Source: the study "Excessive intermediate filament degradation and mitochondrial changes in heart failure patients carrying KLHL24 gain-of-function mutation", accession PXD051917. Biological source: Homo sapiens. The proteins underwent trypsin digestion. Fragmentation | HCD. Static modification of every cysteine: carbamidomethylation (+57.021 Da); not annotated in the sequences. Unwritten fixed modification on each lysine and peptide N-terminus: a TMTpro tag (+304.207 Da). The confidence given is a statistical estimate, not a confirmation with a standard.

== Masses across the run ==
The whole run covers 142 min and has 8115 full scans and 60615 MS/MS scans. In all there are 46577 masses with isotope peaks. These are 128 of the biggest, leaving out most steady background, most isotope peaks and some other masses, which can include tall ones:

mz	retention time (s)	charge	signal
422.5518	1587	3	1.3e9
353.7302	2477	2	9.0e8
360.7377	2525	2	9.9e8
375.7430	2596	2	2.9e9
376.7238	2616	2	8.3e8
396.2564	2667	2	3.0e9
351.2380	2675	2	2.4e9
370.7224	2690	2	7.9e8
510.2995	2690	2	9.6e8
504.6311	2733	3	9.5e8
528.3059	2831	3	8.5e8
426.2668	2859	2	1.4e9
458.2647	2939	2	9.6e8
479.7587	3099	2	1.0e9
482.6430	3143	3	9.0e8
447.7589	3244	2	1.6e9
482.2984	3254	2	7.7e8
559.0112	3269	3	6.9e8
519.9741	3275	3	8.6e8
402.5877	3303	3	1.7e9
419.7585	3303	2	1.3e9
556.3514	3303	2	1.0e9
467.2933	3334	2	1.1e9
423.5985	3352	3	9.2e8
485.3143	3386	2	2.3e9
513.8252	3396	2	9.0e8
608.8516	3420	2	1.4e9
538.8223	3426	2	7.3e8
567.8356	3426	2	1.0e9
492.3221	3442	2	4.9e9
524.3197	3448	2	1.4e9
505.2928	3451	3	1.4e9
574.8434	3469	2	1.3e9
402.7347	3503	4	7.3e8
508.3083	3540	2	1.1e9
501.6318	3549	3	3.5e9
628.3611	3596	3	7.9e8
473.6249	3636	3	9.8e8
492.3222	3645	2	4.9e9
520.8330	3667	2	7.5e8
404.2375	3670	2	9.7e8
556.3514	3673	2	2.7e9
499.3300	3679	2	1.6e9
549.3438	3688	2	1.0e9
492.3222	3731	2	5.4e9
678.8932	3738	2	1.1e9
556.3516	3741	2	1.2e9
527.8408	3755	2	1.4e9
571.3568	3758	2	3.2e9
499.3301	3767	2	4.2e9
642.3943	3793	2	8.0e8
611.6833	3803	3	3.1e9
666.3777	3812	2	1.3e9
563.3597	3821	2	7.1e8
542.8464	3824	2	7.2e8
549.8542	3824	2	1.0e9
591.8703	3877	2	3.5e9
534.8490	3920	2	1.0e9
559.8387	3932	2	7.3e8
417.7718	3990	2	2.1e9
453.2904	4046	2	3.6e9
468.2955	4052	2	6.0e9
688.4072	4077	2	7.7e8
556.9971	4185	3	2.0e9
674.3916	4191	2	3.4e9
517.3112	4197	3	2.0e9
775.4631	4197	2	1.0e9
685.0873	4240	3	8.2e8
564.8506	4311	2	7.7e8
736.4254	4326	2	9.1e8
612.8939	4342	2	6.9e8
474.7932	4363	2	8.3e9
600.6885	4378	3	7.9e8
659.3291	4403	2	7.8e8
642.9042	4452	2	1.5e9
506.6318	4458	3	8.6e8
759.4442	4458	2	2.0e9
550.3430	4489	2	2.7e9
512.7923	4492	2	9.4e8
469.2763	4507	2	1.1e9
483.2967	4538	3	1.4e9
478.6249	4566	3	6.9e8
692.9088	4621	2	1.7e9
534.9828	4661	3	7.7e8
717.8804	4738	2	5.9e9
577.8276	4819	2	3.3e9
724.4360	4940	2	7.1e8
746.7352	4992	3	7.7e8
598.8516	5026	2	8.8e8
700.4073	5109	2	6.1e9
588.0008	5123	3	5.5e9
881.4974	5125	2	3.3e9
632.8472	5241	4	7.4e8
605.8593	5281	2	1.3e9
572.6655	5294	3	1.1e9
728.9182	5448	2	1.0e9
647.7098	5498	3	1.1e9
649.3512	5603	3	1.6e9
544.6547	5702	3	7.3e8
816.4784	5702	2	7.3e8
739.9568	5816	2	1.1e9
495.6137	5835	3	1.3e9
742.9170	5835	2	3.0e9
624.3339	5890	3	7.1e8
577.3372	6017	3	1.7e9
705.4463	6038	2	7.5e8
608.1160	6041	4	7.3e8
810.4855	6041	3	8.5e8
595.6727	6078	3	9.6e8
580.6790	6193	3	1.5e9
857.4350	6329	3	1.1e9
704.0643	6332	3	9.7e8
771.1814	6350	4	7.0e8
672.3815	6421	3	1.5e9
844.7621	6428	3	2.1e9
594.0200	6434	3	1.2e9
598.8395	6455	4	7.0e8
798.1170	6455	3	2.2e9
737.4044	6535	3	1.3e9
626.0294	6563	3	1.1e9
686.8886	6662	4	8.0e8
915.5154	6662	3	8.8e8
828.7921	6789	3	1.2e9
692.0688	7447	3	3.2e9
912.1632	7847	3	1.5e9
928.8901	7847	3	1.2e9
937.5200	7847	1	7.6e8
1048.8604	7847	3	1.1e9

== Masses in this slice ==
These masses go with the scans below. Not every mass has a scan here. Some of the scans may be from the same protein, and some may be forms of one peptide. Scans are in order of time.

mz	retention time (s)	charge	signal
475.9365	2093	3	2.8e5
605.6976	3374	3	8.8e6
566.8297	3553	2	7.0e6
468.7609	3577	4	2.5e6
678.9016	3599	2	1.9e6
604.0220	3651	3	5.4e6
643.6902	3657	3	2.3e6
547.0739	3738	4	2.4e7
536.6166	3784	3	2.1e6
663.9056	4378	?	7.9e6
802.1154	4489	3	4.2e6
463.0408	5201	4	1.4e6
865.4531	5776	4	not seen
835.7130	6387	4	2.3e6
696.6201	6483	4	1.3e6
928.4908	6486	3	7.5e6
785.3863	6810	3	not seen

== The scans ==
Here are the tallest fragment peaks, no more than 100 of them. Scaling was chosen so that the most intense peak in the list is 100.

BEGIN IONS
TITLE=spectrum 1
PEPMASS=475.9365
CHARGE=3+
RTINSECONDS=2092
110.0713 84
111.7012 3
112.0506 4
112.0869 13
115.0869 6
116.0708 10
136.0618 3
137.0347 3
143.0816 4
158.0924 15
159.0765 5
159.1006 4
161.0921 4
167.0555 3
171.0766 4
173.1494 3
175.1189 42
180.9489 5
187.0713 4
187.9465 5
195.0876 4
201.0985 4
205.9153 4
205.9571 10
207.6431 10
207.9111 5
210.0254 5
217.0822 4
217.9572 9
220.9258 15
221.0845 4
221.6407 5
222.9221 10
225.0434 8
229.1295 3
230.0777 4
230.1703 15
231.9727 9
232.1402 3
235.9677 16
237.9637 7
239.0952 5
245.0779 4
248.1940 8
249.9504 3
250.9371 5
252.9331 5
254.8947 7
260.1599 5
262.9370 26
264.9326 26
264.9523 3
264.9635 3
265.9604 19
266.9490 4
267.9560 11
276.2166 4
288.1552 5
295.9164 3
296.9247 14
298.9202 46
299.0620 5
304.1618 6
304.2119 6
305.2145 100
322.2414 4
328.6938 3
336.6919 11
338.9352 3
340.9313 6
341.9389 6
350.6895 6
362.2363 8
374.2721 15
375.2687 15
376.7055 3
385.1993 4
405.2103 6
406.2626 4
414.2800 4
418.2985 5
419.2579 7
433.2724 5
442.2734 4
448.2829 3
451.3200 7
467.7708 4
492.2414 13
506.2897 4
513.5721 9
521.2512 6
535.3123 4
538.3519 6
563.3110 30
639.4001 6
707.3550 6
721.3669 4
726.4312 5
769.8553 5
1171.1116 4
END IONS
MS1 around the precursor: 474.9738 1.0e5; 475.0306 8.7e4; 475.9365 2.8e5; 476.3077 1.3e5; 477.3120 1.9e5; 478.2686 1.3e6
Likeliest peptide: NSGHSTSK (high, 95%)
Protein: Centrosomal protein of 170 kDa (CEP170, Q5SW79)
Ion assignments: [(110.0713, "imm H"), (305.2145, "cleaved tag"), (350.6895, "b4++"), (385.1993, "b5-H2O++"), (419.2579, "b1+"), (451.3200, "y1+"), (506.2897, "b2+"), (535.3123, "a3+"), (538.3519, "y2+"), (563.3110, "b3+"), (639.4001, "y3+"), (726.4312, "y4+")]

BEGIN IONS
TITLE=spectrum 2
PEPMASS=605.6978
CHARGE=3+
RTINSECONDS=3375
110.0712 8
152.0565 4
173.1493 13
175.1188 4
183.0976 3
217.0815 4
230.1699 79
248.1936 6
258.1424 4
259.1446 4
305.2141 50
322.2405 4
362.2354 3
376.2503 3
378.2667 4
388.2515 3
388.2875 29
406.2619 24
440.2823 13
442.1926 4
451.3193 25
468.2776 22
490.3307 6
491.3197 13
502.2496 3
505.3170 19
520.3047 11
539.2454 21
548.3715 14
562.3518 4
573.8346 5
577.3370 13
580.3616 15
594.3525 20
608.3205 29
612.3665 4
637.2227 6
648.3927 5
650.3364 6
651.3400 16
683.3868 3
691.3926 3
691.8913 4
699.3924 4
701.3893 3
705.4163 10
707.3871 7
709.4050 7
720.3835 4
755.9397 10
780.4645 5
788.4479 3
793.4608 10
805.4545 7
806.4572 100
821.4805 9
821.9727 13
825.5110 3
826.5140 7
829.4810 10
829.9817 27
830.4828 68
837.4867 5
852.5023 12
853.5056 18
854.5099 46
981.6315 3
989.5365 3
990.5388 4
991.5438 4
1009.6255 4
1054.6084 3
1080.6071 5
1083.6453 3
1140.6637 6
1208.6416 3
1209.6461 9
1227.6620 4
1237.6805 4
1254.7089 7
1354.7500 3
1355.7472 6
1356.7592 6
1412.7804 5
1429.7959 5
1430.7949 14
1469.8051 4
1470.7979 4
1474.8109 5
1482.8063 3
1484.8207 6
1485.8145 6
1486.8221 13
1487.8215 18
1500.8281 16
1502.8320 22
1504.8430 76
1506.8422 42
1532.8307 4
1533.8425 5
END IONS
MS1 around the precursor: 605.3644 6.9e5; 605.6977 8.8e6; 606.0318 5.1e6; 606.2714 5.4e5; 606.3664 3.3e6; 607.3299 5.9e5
Likeliest peptide: TNGKPEEK (very high, 99%)
Protein: Centrosomal protein of 170 kDa (CEP170, Q5SW79)
Ion assignments: [(305.2141, "cleaved tag"), (378.2667, "a1+"), (406.2619, "b1+"), (451.3193, "y1+"), (505.3170, "b4++"), (520.3047, "b2+"), (562.3518, "y2-H2O+"), (580.3616, "y2+"), (648.3927, "y6++"), (691.3926, "y3-H2O+"), (705.4163, "y7++"), (709.4050, "y3+"), (788.4479, "y4-H2O+"), (806.4572, "y4+"), (981.6315, "a4+"), (1009.6255, "b4+")]

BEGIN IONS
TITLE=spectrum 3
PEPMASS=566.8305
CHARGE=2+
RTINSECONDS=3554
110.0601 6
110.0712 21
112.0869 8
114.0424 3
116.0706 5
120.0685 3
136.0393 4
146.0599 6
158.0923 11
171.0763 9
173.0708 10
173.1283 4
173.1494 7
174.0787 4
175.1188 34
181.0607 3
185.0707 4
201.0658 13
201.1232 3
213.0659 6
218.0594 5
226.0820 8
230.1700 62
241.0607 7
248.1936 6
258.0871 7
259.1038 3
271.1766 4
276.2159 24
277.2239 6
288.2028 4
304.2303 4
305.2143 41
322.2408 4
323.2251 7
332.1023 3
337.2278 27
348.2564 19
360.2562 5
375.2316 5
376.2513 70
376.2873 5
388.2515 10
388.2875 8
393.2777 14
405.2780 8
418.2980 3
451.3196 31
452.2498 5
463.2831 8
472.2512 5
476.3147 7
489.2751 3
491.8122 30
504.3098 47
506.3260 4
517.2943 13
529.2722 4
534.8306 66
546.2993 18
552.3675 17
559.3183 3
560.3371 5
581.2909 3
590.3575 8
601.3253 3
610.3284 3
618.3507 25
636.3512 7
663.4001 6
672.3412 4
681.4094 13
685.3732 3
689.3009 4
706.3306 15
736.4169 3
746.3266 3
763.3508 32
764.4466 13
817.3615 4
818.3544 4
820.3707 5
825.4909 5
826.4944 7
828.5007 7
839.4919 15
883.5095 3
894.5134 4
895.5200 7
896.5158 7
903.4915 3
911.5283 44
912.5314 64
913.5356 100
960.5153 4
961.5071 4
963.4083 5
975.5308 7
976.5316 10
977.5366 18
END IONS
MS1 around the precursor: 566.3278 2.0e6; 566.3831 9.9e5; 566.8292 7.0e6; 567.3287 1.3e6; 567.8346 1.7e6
Likeliest peptide: none found

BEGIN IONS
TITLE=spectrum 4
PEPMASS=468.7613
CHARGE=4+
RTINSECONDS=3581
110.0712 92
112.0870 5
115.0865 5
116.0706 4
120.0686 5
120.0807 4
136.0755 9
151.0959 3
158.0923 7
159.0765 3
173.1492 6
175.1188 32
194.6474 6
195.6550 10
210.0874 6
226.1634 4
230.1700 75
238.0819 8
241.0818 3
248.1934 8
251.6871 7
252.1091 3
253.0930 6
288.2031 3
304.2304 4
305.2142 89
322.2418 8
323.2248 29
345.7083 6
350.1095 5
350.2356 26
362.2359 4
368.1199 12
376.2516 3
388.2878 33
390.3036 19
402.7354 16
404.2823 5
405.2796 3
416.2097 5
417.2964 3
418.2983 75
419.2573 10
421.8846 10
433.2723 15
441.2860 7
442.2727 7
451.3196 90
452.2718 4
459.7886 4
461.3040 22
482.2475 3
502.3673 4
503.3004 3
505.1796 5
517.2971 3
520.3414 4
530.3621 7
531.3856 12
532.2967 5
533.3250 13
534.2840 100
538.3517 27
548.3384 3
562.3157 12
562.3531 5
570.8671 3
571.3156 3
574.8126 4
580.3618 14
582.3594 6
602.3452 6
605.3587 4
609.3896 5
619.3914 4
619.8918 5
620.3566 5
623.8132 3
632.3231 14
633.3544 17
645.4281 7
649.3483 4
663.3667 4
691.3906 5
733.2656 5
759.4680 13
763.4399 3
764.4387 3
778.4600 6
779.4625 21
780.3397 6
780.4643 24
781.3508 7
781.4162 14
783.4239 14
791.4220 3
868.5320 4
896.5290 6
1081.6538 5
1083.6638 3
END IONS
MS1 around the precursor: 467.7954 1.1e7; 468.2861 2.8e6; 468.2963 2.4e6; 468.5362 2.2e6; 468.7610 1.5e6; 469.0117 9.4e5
Likeliest peptide: LLNNHHDDASK (very high, 99%)
Protein: Serine/threonine-protein phosphatase 2A regulatory subunit B'' subunit alpha (PPP2R3A, Q06190)
Ion assignments: [(110.0712, "imm H"), (226.1634, "y1++"), (305.2142, "cleaved tag"), (368.1199, "int. HDD"), (390.3036, "a1+"), (418.2983, "b1+"), (421.8846, "b8+++"), (451.3196, "y1+"), (505.1796, "int. HHDD"), (517.2971, "b6++"), (520.3414, "y2-H2O+"), (531.3856, "b2+"), (538.3517, "y2+"), (574.8126, "b7++"), (609.3896, "y3+"), (623.8132, "b8-NH3++"), (632.3231, "b8++"), (645.4281, "b3+"), (759.4680, "b4+"), (868.5320, "a5+"), (896.5290, "b5+")]

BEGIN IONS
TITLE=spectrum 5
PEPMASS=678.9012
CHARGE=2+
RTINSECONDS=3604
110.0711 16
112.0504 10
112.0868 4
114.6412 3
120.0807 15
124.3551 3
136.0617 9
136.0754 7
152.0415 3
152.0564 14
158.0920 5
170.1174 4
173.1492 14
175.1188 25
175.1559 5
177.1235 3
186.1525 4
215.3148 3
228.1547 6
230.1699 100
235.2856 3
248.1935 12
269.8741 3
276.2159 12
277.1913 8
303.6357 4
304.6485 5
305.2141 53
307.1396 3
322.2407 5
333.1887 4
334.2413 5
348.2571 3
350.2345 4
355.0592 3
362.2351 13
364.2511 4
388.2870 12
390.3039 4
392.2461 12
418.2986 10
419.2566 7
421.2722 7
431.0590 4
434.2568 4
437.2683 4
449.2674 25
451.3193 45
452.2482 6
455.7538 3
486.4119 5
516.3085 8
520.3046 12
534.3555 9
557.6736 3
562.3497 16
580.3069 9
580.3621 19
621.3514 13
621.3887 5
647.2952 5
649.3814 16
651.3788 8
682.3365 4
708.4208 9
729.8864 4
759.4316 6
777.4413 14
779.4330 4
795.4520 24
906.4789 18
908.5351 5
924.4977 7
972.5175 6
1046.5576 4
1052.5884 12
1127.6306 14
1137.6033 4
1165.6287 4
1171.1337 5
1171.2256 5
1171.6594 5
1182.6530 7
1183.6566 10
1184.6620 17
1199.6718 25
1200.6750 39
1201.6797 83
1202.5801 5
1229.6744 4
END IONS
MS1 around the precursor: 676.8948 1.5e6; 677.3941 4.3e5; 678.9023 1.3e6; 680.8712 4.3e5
Likeliest peptide: GSLSQEK (very high, 99%)
Protein: Serine/threonine-protein phosphatase 2A regulatory subunit B'' subunit alpha (PPP2R3A, Q06190)
Ion assignments: [(305.2141, "cleaved tag"), (334.2413, "a1+"), (362.2351, "b1+"), (421.2722, "a2+"), (449.2674, "b2+"), (451.3193, "y1+"), (534.3555, "a3+"), (562.3497, "b3+"), (580.3621, "y2+"), (621.3887, "a4+"), (649.3814, "b4+"), (708.4208, "y3+"), (759.4316, "b5-H2O+"), (777.4413, "b5+"), (795.4520, "y4+"), (906.4789, "b6+"), (908.5351, "y5+")]

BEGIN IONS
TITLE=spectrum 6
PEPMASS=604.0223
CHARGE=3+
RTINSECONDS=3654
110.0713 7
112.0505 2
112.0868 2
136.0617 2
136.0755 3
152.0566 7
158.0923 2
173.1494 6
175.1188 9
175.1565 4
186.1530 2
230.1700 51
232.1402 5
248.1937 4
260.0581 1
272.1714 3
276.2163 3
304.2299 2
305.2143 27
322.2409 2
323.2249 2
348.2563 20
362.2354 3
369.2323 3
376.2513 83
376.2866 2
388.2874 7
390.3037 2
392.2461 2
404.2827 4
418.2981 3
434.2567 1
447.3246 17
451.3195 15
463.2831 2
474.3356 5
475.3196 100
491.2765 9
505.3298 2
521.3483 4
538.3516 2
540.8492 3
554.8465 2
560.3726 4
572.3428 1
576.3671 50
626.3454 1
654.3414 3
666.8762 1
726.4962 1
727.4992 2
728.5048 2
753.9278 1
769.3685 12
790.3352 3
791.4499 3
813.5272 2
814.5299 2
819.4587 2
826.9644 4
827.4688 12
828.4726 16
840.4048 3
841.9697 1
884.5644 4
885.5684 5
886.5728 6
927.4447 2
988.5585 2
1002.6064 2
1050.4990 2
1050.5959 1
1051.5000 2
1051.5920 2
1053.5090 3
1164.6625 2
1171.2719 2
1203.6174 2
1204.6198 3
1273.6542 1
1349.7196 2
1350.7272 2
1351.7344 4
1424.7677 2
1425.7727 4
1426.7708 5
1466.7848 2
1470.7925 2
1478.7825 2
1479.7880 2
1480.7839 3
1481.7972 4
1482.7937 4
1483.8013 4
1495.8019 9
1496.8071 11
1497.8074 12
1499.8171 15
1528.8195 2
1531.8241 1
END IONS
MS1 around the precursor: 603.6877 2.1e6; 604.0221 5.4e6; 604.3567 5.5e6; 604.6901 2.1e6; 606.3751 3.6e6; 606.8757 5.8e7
Likeliest peptide: GEYDASKK (high, 90%)
Protein: 17S U2 SnRNP complex component HTATSF1 (HTATSF1, O43719)
Ion assignments: [(136.0755, "imm Y"), (305.2143, "cleaved tag"), (362.2354, "b1+"), (451.3195, "y1+"), (463.2831, "a2+"), (491.2765, "b2+"), (521.3483, "y4++"), (626.3454, "a3+"), (654.3414, "b3+"), (769.3685, "b4+"), (840.4048, "b5+"), (927.4447, "b6+")]

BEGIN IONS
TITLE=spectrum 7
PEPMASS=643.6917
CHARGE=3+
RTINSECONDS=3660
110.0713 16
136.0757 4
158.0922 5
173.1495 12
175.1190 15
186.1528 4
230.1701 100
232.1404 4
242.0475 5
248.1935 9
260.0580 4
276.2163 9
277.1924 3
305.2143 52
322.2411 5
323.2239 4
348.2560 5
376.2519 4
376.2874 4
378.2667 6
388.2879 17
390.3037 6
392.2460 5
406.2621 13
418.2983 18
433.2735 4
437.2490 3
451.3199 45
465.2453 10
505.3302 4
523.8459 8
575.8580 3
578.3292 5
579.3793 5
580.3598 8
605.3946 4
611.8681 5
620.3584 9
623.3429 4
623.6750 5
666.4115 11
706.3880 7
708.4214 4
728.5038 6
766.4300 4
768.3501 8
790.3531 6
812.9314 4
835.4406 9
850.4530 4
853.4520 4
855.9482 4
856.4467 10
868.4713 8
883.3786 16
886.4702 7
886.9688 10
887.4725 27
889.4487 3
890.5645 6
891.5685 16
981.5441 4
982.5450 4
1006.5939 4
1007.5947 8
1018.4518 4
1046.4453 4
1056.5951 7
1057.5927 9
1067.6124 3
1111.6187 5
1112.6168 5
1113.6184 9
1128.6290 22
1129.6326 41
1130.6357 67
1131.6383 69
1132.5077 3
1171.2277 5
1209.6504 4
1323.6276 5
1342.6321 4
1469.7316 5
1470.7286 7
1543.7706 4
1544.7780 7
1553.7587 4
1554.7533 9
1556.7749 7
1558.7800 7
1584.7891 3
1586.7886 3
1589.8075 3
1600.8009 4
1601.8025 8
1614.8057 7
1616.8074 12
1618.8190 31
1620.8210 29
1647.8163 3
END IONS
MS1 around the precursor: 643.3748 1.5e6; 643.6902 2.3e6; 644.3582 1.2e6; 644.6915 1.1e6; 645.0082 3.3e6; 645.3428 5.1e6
Likeliest peptide: TCSDDYKK (high, 90%)
Protein: Zinc finger MYM-type protein 2 (ZMYM2, Q9UBW7)
Ion assignments: [(136.0757, "imm Y"), (305.2143, "cleaved tag"), (378.2667, "a1+"), (406.2621, "b1+"), (451.3199, "y1+"), (523.8459, "y3++"), (768.3501, "b4+"), (883.3786, "b5+"), (1018.4518, "a6+"), (1046.4453, "b6+")]

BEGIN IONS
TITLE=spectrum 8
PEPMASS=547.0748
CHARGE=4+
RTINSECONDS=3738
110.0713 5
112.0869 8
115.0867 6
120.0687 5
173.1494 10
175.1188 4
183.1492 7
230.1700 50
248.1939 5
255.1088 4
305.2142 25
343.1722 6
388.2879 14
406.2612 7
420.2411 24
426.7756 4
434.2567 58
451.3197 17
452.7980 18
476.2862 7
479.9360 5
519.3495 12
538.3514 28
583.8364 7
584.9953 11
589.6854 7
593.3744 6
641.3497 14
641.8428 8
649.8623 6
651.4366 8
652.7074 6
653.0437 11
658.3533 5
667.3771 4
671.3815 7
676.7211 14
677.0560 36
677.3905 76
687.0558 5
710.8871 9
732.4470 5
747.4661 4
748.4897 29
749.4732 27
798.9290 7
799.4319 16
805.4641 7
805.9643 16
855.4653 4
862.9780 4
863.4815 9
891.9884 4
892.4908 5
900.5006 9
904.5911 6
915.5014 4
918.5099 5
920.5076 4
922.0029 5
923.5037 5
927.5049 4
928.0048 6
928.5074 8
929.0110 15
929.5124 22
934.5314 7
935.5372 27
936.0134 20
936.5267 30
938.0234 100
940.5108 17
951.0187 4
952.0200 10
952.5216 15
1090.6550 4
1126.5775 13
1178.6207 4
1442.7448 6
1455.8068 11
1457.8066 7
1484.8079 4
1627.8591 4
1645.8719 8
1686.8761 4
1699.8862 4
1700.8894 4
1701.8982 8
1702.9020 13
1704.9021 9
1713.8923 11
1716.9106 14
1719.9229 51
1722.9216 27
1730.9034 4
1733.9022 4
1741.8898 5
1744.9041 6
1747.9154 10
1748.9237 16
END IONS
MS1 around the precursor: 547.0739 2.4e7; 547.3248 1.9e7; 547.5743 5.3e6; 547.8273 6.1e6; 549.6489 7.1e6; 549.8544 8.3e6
Likeliest peptide: DKQDADRPLSK (high, 90%)
Protein: Centrosomal protein of 170 kDa (CEP170, Q5SW79)
Ion assignments: [(112.0869, "imm R-NH3"), (305.2142, "cleaved tag"), (420.2411, "b1+"), (426.7756, "b2++"), (451.3197, "y1+"), (452.7980, "y5++"), (479.9360, "b7+++"), (538.3514, "y2+"), (583.8364, "b5++"), (641.3497, "b6++"), (651.4366, "y3+"), (667.3771, "y9++"), (710.8871, "b7-NH3++"), (748.4897, "y4+"), (904.5911, "y5+"), (1090.6550, "y7+")]

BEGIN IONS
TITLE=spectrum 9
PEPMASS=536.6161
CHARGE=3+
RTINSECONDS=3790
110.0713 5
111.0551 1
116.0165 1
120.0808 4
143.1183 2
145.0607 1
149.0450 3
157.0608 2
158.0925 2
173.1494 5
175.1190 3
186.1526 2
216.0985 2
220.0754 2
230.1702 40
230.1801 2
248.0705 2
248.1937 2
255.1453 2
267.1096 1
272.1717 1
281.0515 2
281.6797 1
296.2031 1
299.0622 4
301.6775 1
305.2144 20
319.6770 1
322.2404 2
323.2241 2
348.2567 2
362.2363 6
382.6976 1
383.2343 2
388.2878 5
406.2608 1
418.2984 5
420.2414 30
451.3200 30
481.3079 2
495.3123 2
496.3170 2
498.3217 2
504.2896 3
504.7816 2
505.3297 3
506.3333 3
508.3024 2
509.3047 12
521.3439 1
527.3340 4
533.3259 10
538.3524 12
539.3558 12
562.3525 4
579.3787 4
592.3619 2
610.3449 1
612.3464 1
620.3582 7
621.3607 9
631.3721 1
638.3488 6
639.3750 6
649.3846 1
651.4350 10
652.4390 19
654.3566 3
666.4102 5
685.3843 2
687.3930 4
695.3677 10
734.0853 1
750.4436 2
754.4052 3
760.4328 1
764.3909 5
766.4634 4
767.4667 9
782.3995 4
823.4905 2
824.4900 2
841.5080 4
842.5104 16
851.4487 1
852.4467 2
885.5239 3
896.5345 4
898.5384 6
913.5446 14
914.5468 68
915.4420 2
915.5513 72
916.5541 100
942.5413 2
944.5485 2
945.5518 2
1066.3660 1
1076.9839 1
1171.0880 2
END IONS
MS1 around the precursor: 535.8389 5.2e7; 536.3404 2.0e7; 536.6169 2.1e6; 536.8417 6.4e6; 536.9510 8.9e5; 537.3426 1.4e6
Likeliest peptide: GFEGSCSQK (high, 90%)
Protein: 17S U2 SnRNP complex component HTATSF1 (HTATSF1, O43719)
Ion assignments: [(120.0808, "imm F"), (281.6797, "y2-NH3++"), (305.2144, "cleaved tag"), (362.2363, "b1+"), (451.3200, "y1+"), (481.3079, "a2+"), (509.3047, "b2+"), (562.3525, "y2-NH3+"), (579.3787, "y2+"), (638.3488, "b3+"), (649.3846, "y3-NH3+"), (666.4102, "y3+"), (695.3677, "b4+"), (754.4052, "a5+"), (764.3909, "b5-H2O+"), (782.3995, "b5+")]

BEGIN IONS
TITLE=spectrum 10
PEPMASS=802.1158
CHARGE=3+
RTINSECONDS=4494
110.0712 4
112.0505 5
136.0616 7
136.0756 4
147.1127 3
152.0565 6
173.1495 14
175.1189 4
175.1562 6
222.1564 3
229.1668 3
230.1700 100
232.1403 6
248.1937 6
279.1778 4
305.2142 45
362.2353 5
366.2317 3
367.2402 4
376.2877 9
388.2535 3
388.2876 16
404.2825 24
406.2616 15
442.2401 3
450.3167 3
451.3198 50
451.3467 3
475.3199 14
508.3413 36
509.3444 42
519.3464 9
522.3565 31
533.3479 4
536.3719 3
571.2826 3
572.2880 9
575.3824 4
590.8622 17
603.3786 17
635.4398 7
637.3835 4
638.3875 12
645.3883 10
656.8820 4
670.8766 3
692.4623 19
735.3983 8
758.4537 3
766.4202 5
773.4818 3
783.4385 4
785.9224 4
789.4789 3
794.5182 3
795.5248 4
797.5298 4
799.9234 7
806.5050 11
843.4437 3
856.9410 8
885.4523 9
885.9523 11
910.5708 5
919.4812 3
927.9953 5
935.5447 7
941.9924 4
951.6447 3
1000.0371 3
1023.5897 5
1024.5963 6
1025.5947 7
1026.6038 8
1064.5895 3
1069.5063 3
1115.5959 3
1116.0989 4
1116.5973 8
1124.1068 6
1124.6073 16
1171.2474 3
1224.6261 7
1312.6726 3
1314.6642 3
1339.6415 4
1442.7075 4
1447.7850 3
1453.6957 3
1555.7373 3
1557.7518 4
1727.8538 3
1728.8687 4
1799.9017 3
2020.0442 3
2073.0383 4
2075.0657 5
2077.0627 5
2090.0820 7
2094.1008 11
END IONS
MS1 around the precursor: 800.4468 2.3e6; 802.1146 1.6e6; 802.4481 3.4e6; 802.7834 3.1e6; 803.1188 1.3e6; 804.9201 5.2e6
Likeliest peptide: TLKNDCEENGLAK (very high, 99%)
Protein: 17S U2 SnRNP complex component HTATSF1 (HTATSF1, O43719)
Ion assignments: [(305.2142, "cleaved tag"), (406.2616, "b1+"), (451.3198, "y1+"), (519.3464, "b2+"), (522.3565, "y2+"), (533.3479, "b4++"), (590.8622, "b5++"), (635.4398, "y3+"), (670.8766, "b6++"), (692.4623, "y4+"), (735.3983, "b7++"), (789.4789, "y5-NH3+"), (799.9234, "b8++"), (806.5050, "y5+"), (856.9410, "b9++"), (885.4523, "b10++"), (885.9523, "b10++ 13C"), (935.5447, "y6+"), (941.9924, "b11++"), (951.6447, "b3+"), (1000.0371, "y12++"), (1064.5895, "y7+"), (1224.6261, "y8+"), (1339.6415, "y9+"), (1453.6957, "y10+")]

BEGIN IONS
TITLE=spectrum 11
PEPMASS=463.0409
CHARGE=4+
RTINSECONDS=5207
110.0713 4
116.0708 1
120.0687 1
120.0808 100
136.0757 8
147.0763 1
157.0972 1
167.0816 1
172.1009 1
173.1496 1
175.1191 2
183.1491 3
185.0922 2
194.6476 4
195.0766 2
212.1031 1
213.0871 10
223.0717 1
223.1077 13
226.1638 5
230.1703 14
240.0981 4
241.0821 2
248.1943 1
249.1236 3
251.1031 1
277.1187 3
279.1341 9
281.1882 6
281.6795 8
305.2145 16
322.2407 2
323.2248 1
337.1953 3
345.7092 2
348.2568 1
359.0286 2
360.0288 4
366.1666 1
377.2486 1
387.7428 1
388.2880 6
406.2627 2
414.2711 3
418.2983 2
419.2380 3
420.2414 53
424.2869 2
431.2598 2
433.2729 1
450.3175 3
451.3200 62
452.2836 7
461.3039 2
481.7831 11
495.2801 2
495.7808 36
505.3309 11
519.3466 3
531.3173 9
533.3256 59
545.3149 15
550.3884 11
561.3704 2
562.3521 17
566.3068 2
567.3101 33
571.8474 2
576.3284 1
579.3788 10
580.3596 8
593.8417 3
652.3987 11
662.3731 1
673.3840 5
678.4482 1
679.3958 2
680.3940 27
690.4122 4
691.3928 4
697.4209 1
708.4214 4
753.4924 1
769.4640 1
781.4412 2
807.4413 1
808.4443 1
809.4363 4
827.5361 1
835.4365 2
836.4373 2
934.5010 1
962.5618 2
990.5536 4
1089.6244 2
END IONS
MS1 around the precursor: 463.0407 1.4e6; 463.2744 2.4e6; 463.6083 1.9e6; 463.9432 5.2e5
Likeliest peptide: LRAESEVPIVK (very high, 99%)
Protein: Centrosomal protein of 170 kDa (CEP170, Q5SW79) (or a close relative)
Ion assignments: [(226.1638, "y1++"), (305.2145, "cleaved tag"), (323.2248, "b3++"), (387.7428, "b4++"), (418.2983, "b1+"), (431.2598, "b5++"), (451.3200, "y1+"), (495.7808, "b6++"), (545.3149, "b7++"), (550.3884, "y2+"), (593.8417, "b8++"), (962.5618, "a6+"), (990.5536, "b6+"), (1089.6244, "b7+")]

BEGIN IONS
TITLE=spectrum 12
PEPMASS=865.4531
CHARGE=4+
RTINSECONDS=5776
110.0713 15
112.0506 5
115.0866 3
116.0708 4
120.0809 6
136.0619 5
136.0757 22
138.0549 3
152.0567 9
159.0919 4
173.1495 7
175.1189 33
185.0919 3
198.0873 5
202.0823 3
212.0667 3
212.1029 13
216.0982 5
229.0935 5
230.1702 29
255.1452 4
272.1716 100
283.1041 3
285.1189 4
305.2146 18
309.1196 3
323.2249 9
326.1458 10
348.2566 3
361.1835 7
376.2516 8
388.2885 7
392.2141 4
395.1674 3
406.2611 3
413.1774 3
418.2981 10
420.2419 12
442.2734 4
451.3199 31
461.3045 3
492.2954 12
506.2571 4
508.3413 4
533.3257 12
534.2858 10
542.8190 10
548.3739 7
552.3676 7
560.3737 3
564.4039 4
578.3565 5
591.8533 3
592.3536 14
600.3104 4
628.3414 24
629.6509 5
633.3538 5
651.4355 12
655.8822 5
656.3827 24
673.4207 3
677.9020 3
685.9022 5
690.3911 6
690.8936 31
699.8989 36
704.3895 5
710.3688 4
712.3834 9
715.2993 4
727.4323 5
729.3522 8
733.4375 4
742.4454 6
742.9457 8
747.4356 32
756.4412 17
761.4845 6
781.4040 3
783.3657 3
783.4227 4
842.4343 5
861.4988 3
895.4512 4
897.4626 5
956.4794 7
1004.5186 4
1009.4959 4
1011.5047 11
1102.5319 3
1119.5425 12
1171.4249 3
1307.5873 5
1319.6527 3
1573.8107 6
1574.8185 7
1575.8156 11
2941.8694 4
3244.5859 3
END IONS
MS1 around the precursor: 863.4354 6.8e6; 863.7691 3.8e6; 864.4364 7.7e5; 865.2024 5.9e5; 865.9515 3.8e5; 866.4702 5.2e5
Likeliest peptide: KMDTVQSIPNNSTNSLYNLEVNDPR isolated at M+1 (very high, 98%)
Protein: Serine/threonine-protein phosphatase 2A regulatory subunit B'' subunit alpha (PPP2R3A, Q06190)
Ion assignments: [(136.0757, "imm Y"), (175.1189, "y1+"), (198.0873, "int. QS-H2O"), (202.0823, "int. NS"), (212.1029, "int. PN"), (216.0982, "int. QS"), (229.0935, "int. NN"), (255.1452, "y2-NH3+"), (272.1716, "y2+"), (305.2146, "cleaved tag"), (326.1458, "int. PNN"), (413.1774, "int. PNNS"), (492.2954, "b3++"), (542.8190, "b4++"), (592.3536, "b5++"), (600.3104, "y5+"), (656.3827, "b6++"), (690.8936, "b7-H2O++"), (699.8989, "b7++"), (729.3522, "y6+"), (747.4356, "b8-H2O++"), (756.4412, "b8++"), (842.4343, "y7+"), (956.4794, "y8+"), (1119.5425, "y9+"), (1319.6527, "y11+")]

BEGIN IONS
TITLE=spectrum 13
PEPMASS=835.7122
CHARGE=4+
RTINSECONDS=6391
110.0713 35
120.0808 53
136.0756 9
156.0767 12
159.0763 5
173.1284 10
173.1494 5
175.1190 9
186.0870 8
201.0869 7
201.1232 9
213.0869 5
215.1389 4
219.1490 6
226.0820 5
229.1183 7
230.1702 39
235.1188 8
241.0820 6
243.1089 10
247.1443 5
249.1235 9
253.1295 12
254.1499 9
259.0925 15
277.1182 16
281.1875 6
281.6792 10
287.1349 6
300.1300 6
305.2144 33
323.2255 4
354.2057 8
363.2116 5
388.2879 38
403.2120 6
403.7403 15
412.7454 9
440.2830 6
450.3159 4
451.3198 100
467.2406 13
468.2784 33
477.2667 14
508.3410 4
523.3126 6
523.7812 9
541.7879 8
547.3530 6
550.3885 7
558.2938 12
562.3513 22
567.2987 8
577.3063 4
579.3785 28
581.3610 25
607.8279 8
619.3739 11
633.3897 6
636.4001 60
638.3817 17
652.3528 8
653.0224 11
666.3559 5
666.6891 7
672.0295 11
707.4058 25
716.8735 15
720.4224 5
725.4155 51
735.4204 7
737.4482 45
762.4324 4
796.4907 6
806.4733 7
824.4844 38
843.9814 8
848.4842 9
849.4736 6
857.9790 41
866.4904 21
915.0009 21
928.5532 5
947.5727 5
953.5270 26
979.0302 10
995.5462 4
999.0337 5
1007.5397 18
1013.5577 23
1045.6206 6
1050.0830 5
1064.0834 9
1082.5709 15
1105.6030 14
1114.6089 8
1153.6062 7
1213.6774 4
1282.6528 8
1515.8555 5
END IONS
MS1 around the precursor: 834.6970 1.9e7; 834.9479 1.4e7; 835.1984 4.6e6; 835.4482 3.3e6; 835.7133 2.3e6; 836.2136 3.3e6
Likeliest peptide: YIGSVEEAEKNQGLTVFETGQK (very high, 99%)
Protein: Pre-mRNA-processing factor 17 (CDC40, O60508)
Ion assignments: [(120.0808, "imm F"), (136.0756, "imm Y"), (159.0763, "int. TG"), (173.1284, "int. TV-CO"), (186.0870, "int. QG"), (201.0869, "int. EA"), (201.1232, "int. TV"), (215.1389, "int. LT"), (219.1490, "int. VF-CO"), (229.1183, "int. VE"), (241.0820, "int. EE-H2O"), (243.1089, "int. NQ"), (247.1443, "int. VF"), (249.1235, "int. FE-CO"), (259.0925, "int. EE"), (277.1182, "int. FE"), (281.6792, "y2-NH3++"), (287.1349, "int. TGQ"), (300.1300, "int. NQG"), (305.2144, "cleaved tag"), (440.2830, "a1+"), (451.3198, "y1+"), (468.2784, "b1+"), (547.3530, "int. KN"), (562.3513, "y2-NH3+"), (579.3785, "y2+"), (581.3610, "b2+"), (619.3739, "y3-NH3+"), (633.3897, "int. AEK"), (636.4001, "y3+"), (638.3817, "b3+"), (707.4058, "b4-H2O+"), (720.4224, "y4-NH3+"), (725.4155, "b4+"), (737.4482, "y4+"), (762.4324, "int. EAEK"), (796.4907, "a5+"), (806.4733, "b5-H2O+"), (824.4844, "b5+"), (848.4842, "y5-H2O+"), (857.9790, "b10++"), (866.4904, "y5+"), (915.0009, "b11++"), (953.5270, "b6+"), (979.0302, "b12++"), (995.5462, "y6-H2O+"), (999.0337, "b13-NH3++"), (1007.5397, "b13++"), (1013.5577, "y6+"), (1064.0834, "b14++"), (1082.5709, "b7+"), (1105.6030, "b15-H2O++"), (1114.6089, "b15++"), (1153.6062, "b8+"), (1213.6774, "y8+"), (1282.6528, "b9+")]

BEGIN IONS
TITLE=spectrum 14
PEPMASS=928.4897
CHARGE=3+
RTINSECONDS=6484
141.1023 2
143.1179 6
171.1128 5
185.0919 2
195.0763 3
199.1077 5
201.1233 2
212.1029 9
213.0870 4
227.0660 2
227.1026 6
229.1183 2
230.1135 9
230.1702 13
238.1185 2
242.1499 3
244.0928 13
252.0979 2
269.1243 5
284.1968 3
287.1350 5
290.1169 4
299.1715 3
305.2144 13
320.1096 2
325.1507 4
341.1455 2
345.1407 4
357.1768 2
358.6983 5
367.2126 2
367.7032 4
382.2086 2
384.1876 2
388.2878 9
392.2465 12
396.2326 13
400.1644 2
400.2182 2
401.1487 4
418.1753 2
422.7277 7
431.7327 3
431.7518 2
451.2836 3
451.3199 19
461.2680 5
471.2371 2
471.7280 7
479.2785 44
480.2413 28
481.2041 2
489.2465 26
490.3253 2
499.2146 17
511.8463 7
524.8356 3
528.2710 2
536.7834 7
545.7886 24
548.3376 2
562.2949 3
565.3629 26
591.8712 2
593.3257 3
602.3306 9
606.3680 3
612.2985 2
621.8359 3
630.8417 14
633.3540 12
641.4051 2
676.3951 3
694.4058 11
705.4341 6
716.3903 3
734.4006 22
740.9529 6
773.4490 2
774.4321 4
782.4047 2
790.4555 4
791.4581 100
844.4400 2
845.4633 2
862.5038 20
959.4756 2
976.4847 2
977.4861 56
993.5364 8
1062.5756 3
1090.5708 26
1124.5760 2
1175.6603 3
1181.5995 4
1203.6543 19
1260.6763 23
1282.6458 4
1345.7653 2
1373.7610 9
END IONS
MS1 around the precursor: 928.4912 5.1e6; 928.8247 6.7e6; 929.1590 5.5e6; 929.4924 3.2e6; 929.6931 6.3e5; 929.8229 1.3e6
Likeliest peptide: SSPGTQDLLGIQTGMMAPENK (very high, 99%)
Protein: Centrosomal protein of 170 kDa (CEP170, Q5SW79)
Ion assignments: [(143.1179, "int. LG-CO"), (171.1128, "int. LG"), (185.0919, "int. SP"), (199.1077, "int. PE-CO"), (201.1233, "int. DL-CO"), (212.1029, "int. TQ-H2O"), (227.1026, "int. PE"), (229.1183, "int. DL"), (230.1135, "int. TQ"), (242.1499, "int. IQ"), (244.0928, "int. QD"), (269.1243, "int. GTQ-H2O"), (284.1968, "int. LLG"), (287.1350, "int. GTQ"), (290.1169, "int. TGM"), (299.1715, "int. GIQ"), (305.2144, "cleaved tag"), (320.1096, "int. GMM"), (341.1455, "int. PEN"), (345.1407, "int. TQD"), (357.1768, "int. QDL"), (384.1876, "int. PGTQ"), (392.2465, "b1+"), (396.2326, "y4++"), (400.2182, "int. GIQT"), (418.1753, "int. QTGM"), (431.7518, "y5++"), (451.2836, "a2+"), (451.3199, "y1+"), (461.2680, "b2-H2O+"), (479.2785, "b2+"), (499.2146, "int. PGTQD"), (548.3376, "a3+"), (565.3629, "y2+"), (612.2985, "int. PGTQDL"), (633.3540, "b4+"), (676.3951, "y3-H2O+"), (694.4058, "y3+"), (716.3903, "b5-H2O+"), (734.4006, "b5+"), (773.4490, "y4-H2O+"), (774.4321, "y4-NH3+"), (791.4581, "y4+"), (845.4633, "y5-NH3+"), (862.5038, "y5+"), (959.4756, "b7-H2O+"), (977.4861, "b7+"), (993.5364, "y6+"), (1062.5756, "a8+"), (1090.5708, "b8+"), (1124.5760, "y7+"), (1175.6603, "a9+"), (1181.5995, "y8+"), (1203.6543, "b9+"), (1260.6763, "b10+"), (1282.6458, "y9+"), (1345.7653, "a11+"), (1373.7610, "b11+")]

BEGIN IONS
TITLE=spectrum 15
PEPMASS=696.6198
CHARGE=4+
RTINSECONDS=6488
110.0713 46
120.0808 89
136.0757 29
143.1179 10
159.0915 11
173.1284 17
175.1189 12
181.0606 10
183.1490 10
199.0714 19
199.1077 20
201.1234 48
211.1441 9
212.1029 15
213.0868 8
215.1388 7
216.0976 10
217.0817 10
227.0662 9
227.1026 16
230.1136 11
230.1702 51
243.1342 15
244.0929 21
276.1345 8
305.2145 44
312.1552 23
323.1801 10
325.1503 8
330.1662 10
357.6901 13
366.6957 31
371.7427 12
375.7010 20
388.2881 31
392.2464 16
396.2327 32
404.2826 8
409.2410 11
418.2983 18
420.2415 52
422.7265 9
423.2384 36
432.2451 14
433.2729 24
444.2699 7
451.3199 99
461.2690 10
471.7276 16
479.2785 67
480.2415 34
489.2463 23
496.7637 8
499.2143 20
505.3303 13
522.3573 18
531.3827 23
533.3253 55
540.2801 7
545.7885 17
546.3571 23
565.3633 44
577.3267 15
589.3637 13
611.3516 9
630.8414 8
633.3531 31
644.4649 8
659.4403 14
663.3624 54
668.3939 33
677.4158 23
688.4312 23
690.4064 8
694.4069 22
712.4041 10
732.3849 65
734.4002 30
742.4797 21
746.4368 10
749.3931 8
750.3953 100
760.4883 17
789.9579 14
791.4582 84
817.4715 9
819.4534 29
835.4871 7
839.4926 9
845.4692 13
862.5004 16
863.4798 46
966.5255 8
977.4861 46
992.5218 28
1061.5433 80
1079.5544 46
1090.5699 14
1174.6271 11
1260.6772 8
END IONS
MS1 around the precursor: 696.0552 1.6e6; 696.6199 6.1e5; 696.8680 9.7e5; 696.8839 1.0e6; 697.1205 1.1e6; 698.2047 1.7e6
The same neutral mass as scan 14, in a different charge state and at about the same time. The peaks in common include scan 14's b8+, b10+, y1+, y2+, y3+, y4+, y4++ and y5+.
Likeliest peptide: SSPGTQDLLGIQTGMMAPENK (very high, 99%)
Protein: Centrosomal protein of 170 kDa (CEP170, Q5SW79)
Ion assignments: [(305.2145, "cleaved tag"), (392.2464, "b1+"), (396.2327, "y4++"), (423.2384, "y5-NH3++"), (451.3199, "y1+"), (461.2690, "b2-H2O+"), (479.2785, "b2+"), (499.2143, "int. PGTQD"), (565.3633, "y2+"), (633.3531, "b4+"), (694.4069, "y3+"), (734.4002, "b5+"), (791.4582, "y4+"), (845.4692, "y5-NH3+"), (862.5004, "y5+"), (977.4861, "b7+"), (1090.5699, "b8+"), (1260.6772, "b10+")]

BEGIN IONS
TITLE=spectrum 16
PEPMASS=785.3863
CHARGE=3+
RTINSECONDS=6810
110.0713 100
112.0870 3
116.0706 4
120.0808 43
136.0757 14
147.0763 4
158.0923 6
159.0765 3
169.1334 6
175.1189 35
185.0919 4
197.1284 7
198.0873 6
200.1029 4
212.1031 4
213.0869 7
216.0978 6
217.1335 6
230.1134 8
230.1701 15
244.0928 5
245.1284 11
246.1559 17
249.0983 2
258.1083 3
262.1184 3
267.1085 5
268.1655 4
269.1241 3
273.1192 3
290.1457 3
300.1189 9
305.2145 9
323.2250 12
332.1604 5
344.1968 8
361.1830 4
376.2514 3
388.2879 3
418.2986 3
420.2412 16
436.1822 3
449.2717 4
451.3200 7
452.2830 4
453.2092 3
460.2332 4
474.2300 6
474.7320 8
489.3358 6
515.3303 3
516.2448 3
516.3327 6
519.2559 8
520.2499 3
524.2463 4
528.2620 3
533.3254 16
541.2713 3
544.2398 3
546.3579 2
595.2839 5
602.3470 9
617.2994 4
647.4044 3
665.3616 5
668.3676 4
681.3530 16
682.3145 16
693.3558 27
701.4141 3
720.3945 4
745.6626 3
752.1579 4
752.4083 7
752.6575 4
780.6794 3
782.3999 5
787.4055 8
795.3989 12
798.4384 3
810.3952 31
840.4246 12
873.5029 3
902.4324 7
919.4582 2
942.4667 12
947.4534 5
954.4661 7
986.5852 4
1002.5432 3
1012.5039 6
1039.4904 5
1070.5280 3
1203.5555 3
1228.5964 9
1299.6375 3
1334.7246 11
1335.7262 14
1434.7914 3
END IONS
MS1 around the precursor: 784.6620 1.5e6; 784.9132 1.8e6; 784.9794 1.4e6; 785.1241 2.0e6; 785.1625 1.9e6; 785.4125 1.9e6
Likeliest peptide: DICFNTAGTQFLSAAYDR (very high, 99%)
Protein: Pre-mRNA-processing factor 17 (CDC40, O60508)
Ion assignments: [(112.0870, "imm R-NH3"), (120.0808, "imm F"), (136.0757, "imm Y"), (158.0923, "y1-NH3+"), (175.1189, "y1+"), (212.1031, "int. TAG-H2O"), (230.1134, "int. TAG"), (273.1192, "y2-NH3+"), (290.1457, "y2+"), (305.2145, "cleaved tag"), (420.2412, "b1+"), (436.1822, "y3-NH3+"), (453.2092, "y3+"), (524.2463, "y4+"), (533.3254, "b2+"), (595.2839, "y5+"), (665.3616, "a3+"), (682.3145, "y6+"), (693.3558, "b3+"), (795.3989, "y7+"), (840.4246, "b4+"), (942.4667, "y8+"), (954.4661, "b5+"), (1070.5280, "y9+"), (1228.5964, "y11+"), (1299.6375, "y12+")]

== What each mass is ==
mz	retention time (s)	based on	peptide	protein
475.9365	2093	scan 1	NSGHSTSK	CEP170
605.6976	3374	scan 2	TNGKPEEK	CEP170
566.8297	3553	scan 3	not assigned	-
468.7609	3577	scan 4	LLNNHHDDASK	PPP2R3A
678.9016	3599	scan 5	GSLSQEK	PPP2R3A
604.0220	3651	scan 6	GEYDASKK	HTATSF1
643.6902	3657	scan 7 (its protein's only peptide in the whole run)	TCSDDYKK	ZMYM2 (rests on one peptide)
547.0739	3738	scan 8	DKQDADRPLSK	CEP170
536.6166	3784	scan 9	GFEGSCSQK	HTATSF1
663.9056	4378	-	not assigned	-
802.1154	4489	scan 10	TLKNDCEENGLAK	HTATSF1
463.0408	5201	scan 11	LRAESEVPIVK	CEP170 (or a close relative)
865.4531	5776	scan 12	KMDTVQSIPNNSTNSLYNLEVNDPR isolated at M+1	PPP2R3A
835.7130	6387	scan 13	YIGSVEEAEKNQGLTVFETGQK	CDC40
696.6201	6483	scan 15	SSPGTQDLLGIQTGMMAPENK	CEP170
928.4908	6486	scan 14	SSPGTQDLLGIQTGMMAPENK	CEP170
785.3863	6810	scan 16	DICFNTAGTQFLSAAYDR	CDC40

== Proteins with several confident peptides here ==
- Scans 1, 2, 8, 11, 14 and 15: 5 peptides of Centrosomal protein of 170 kDa (CEP170, Q5SW79). These scans cover residues 196-203, 312-332, 690-700, 791-798 and 1457-1467 of its 1584 residues. 1 of the peptides could also come from a close relative.
- Scans 4, 5 and 12: 3 peptides of Serine/threonine-protein phosphatase 2A regulatory subunit B'' subunit alpha (PPP2R3A, Q06190). These scans cover residues 362-386, 613-619 and 790-800 of its 1150 residues.
- Scans 6, 9 and 10: 3 peptides of 17S U2 SnRNP complex component HTATSF1 (HTATSF1, O43719). These scans cover residues 222-229, 475-483 and 507-519 of its 755 residues.
- Scans 13 and 16: 2 peptides of Pre-mRNA-processing factor 17 (CDC40, O60508). These scans cover residues 152-173 and 337-354 of its 579 residues.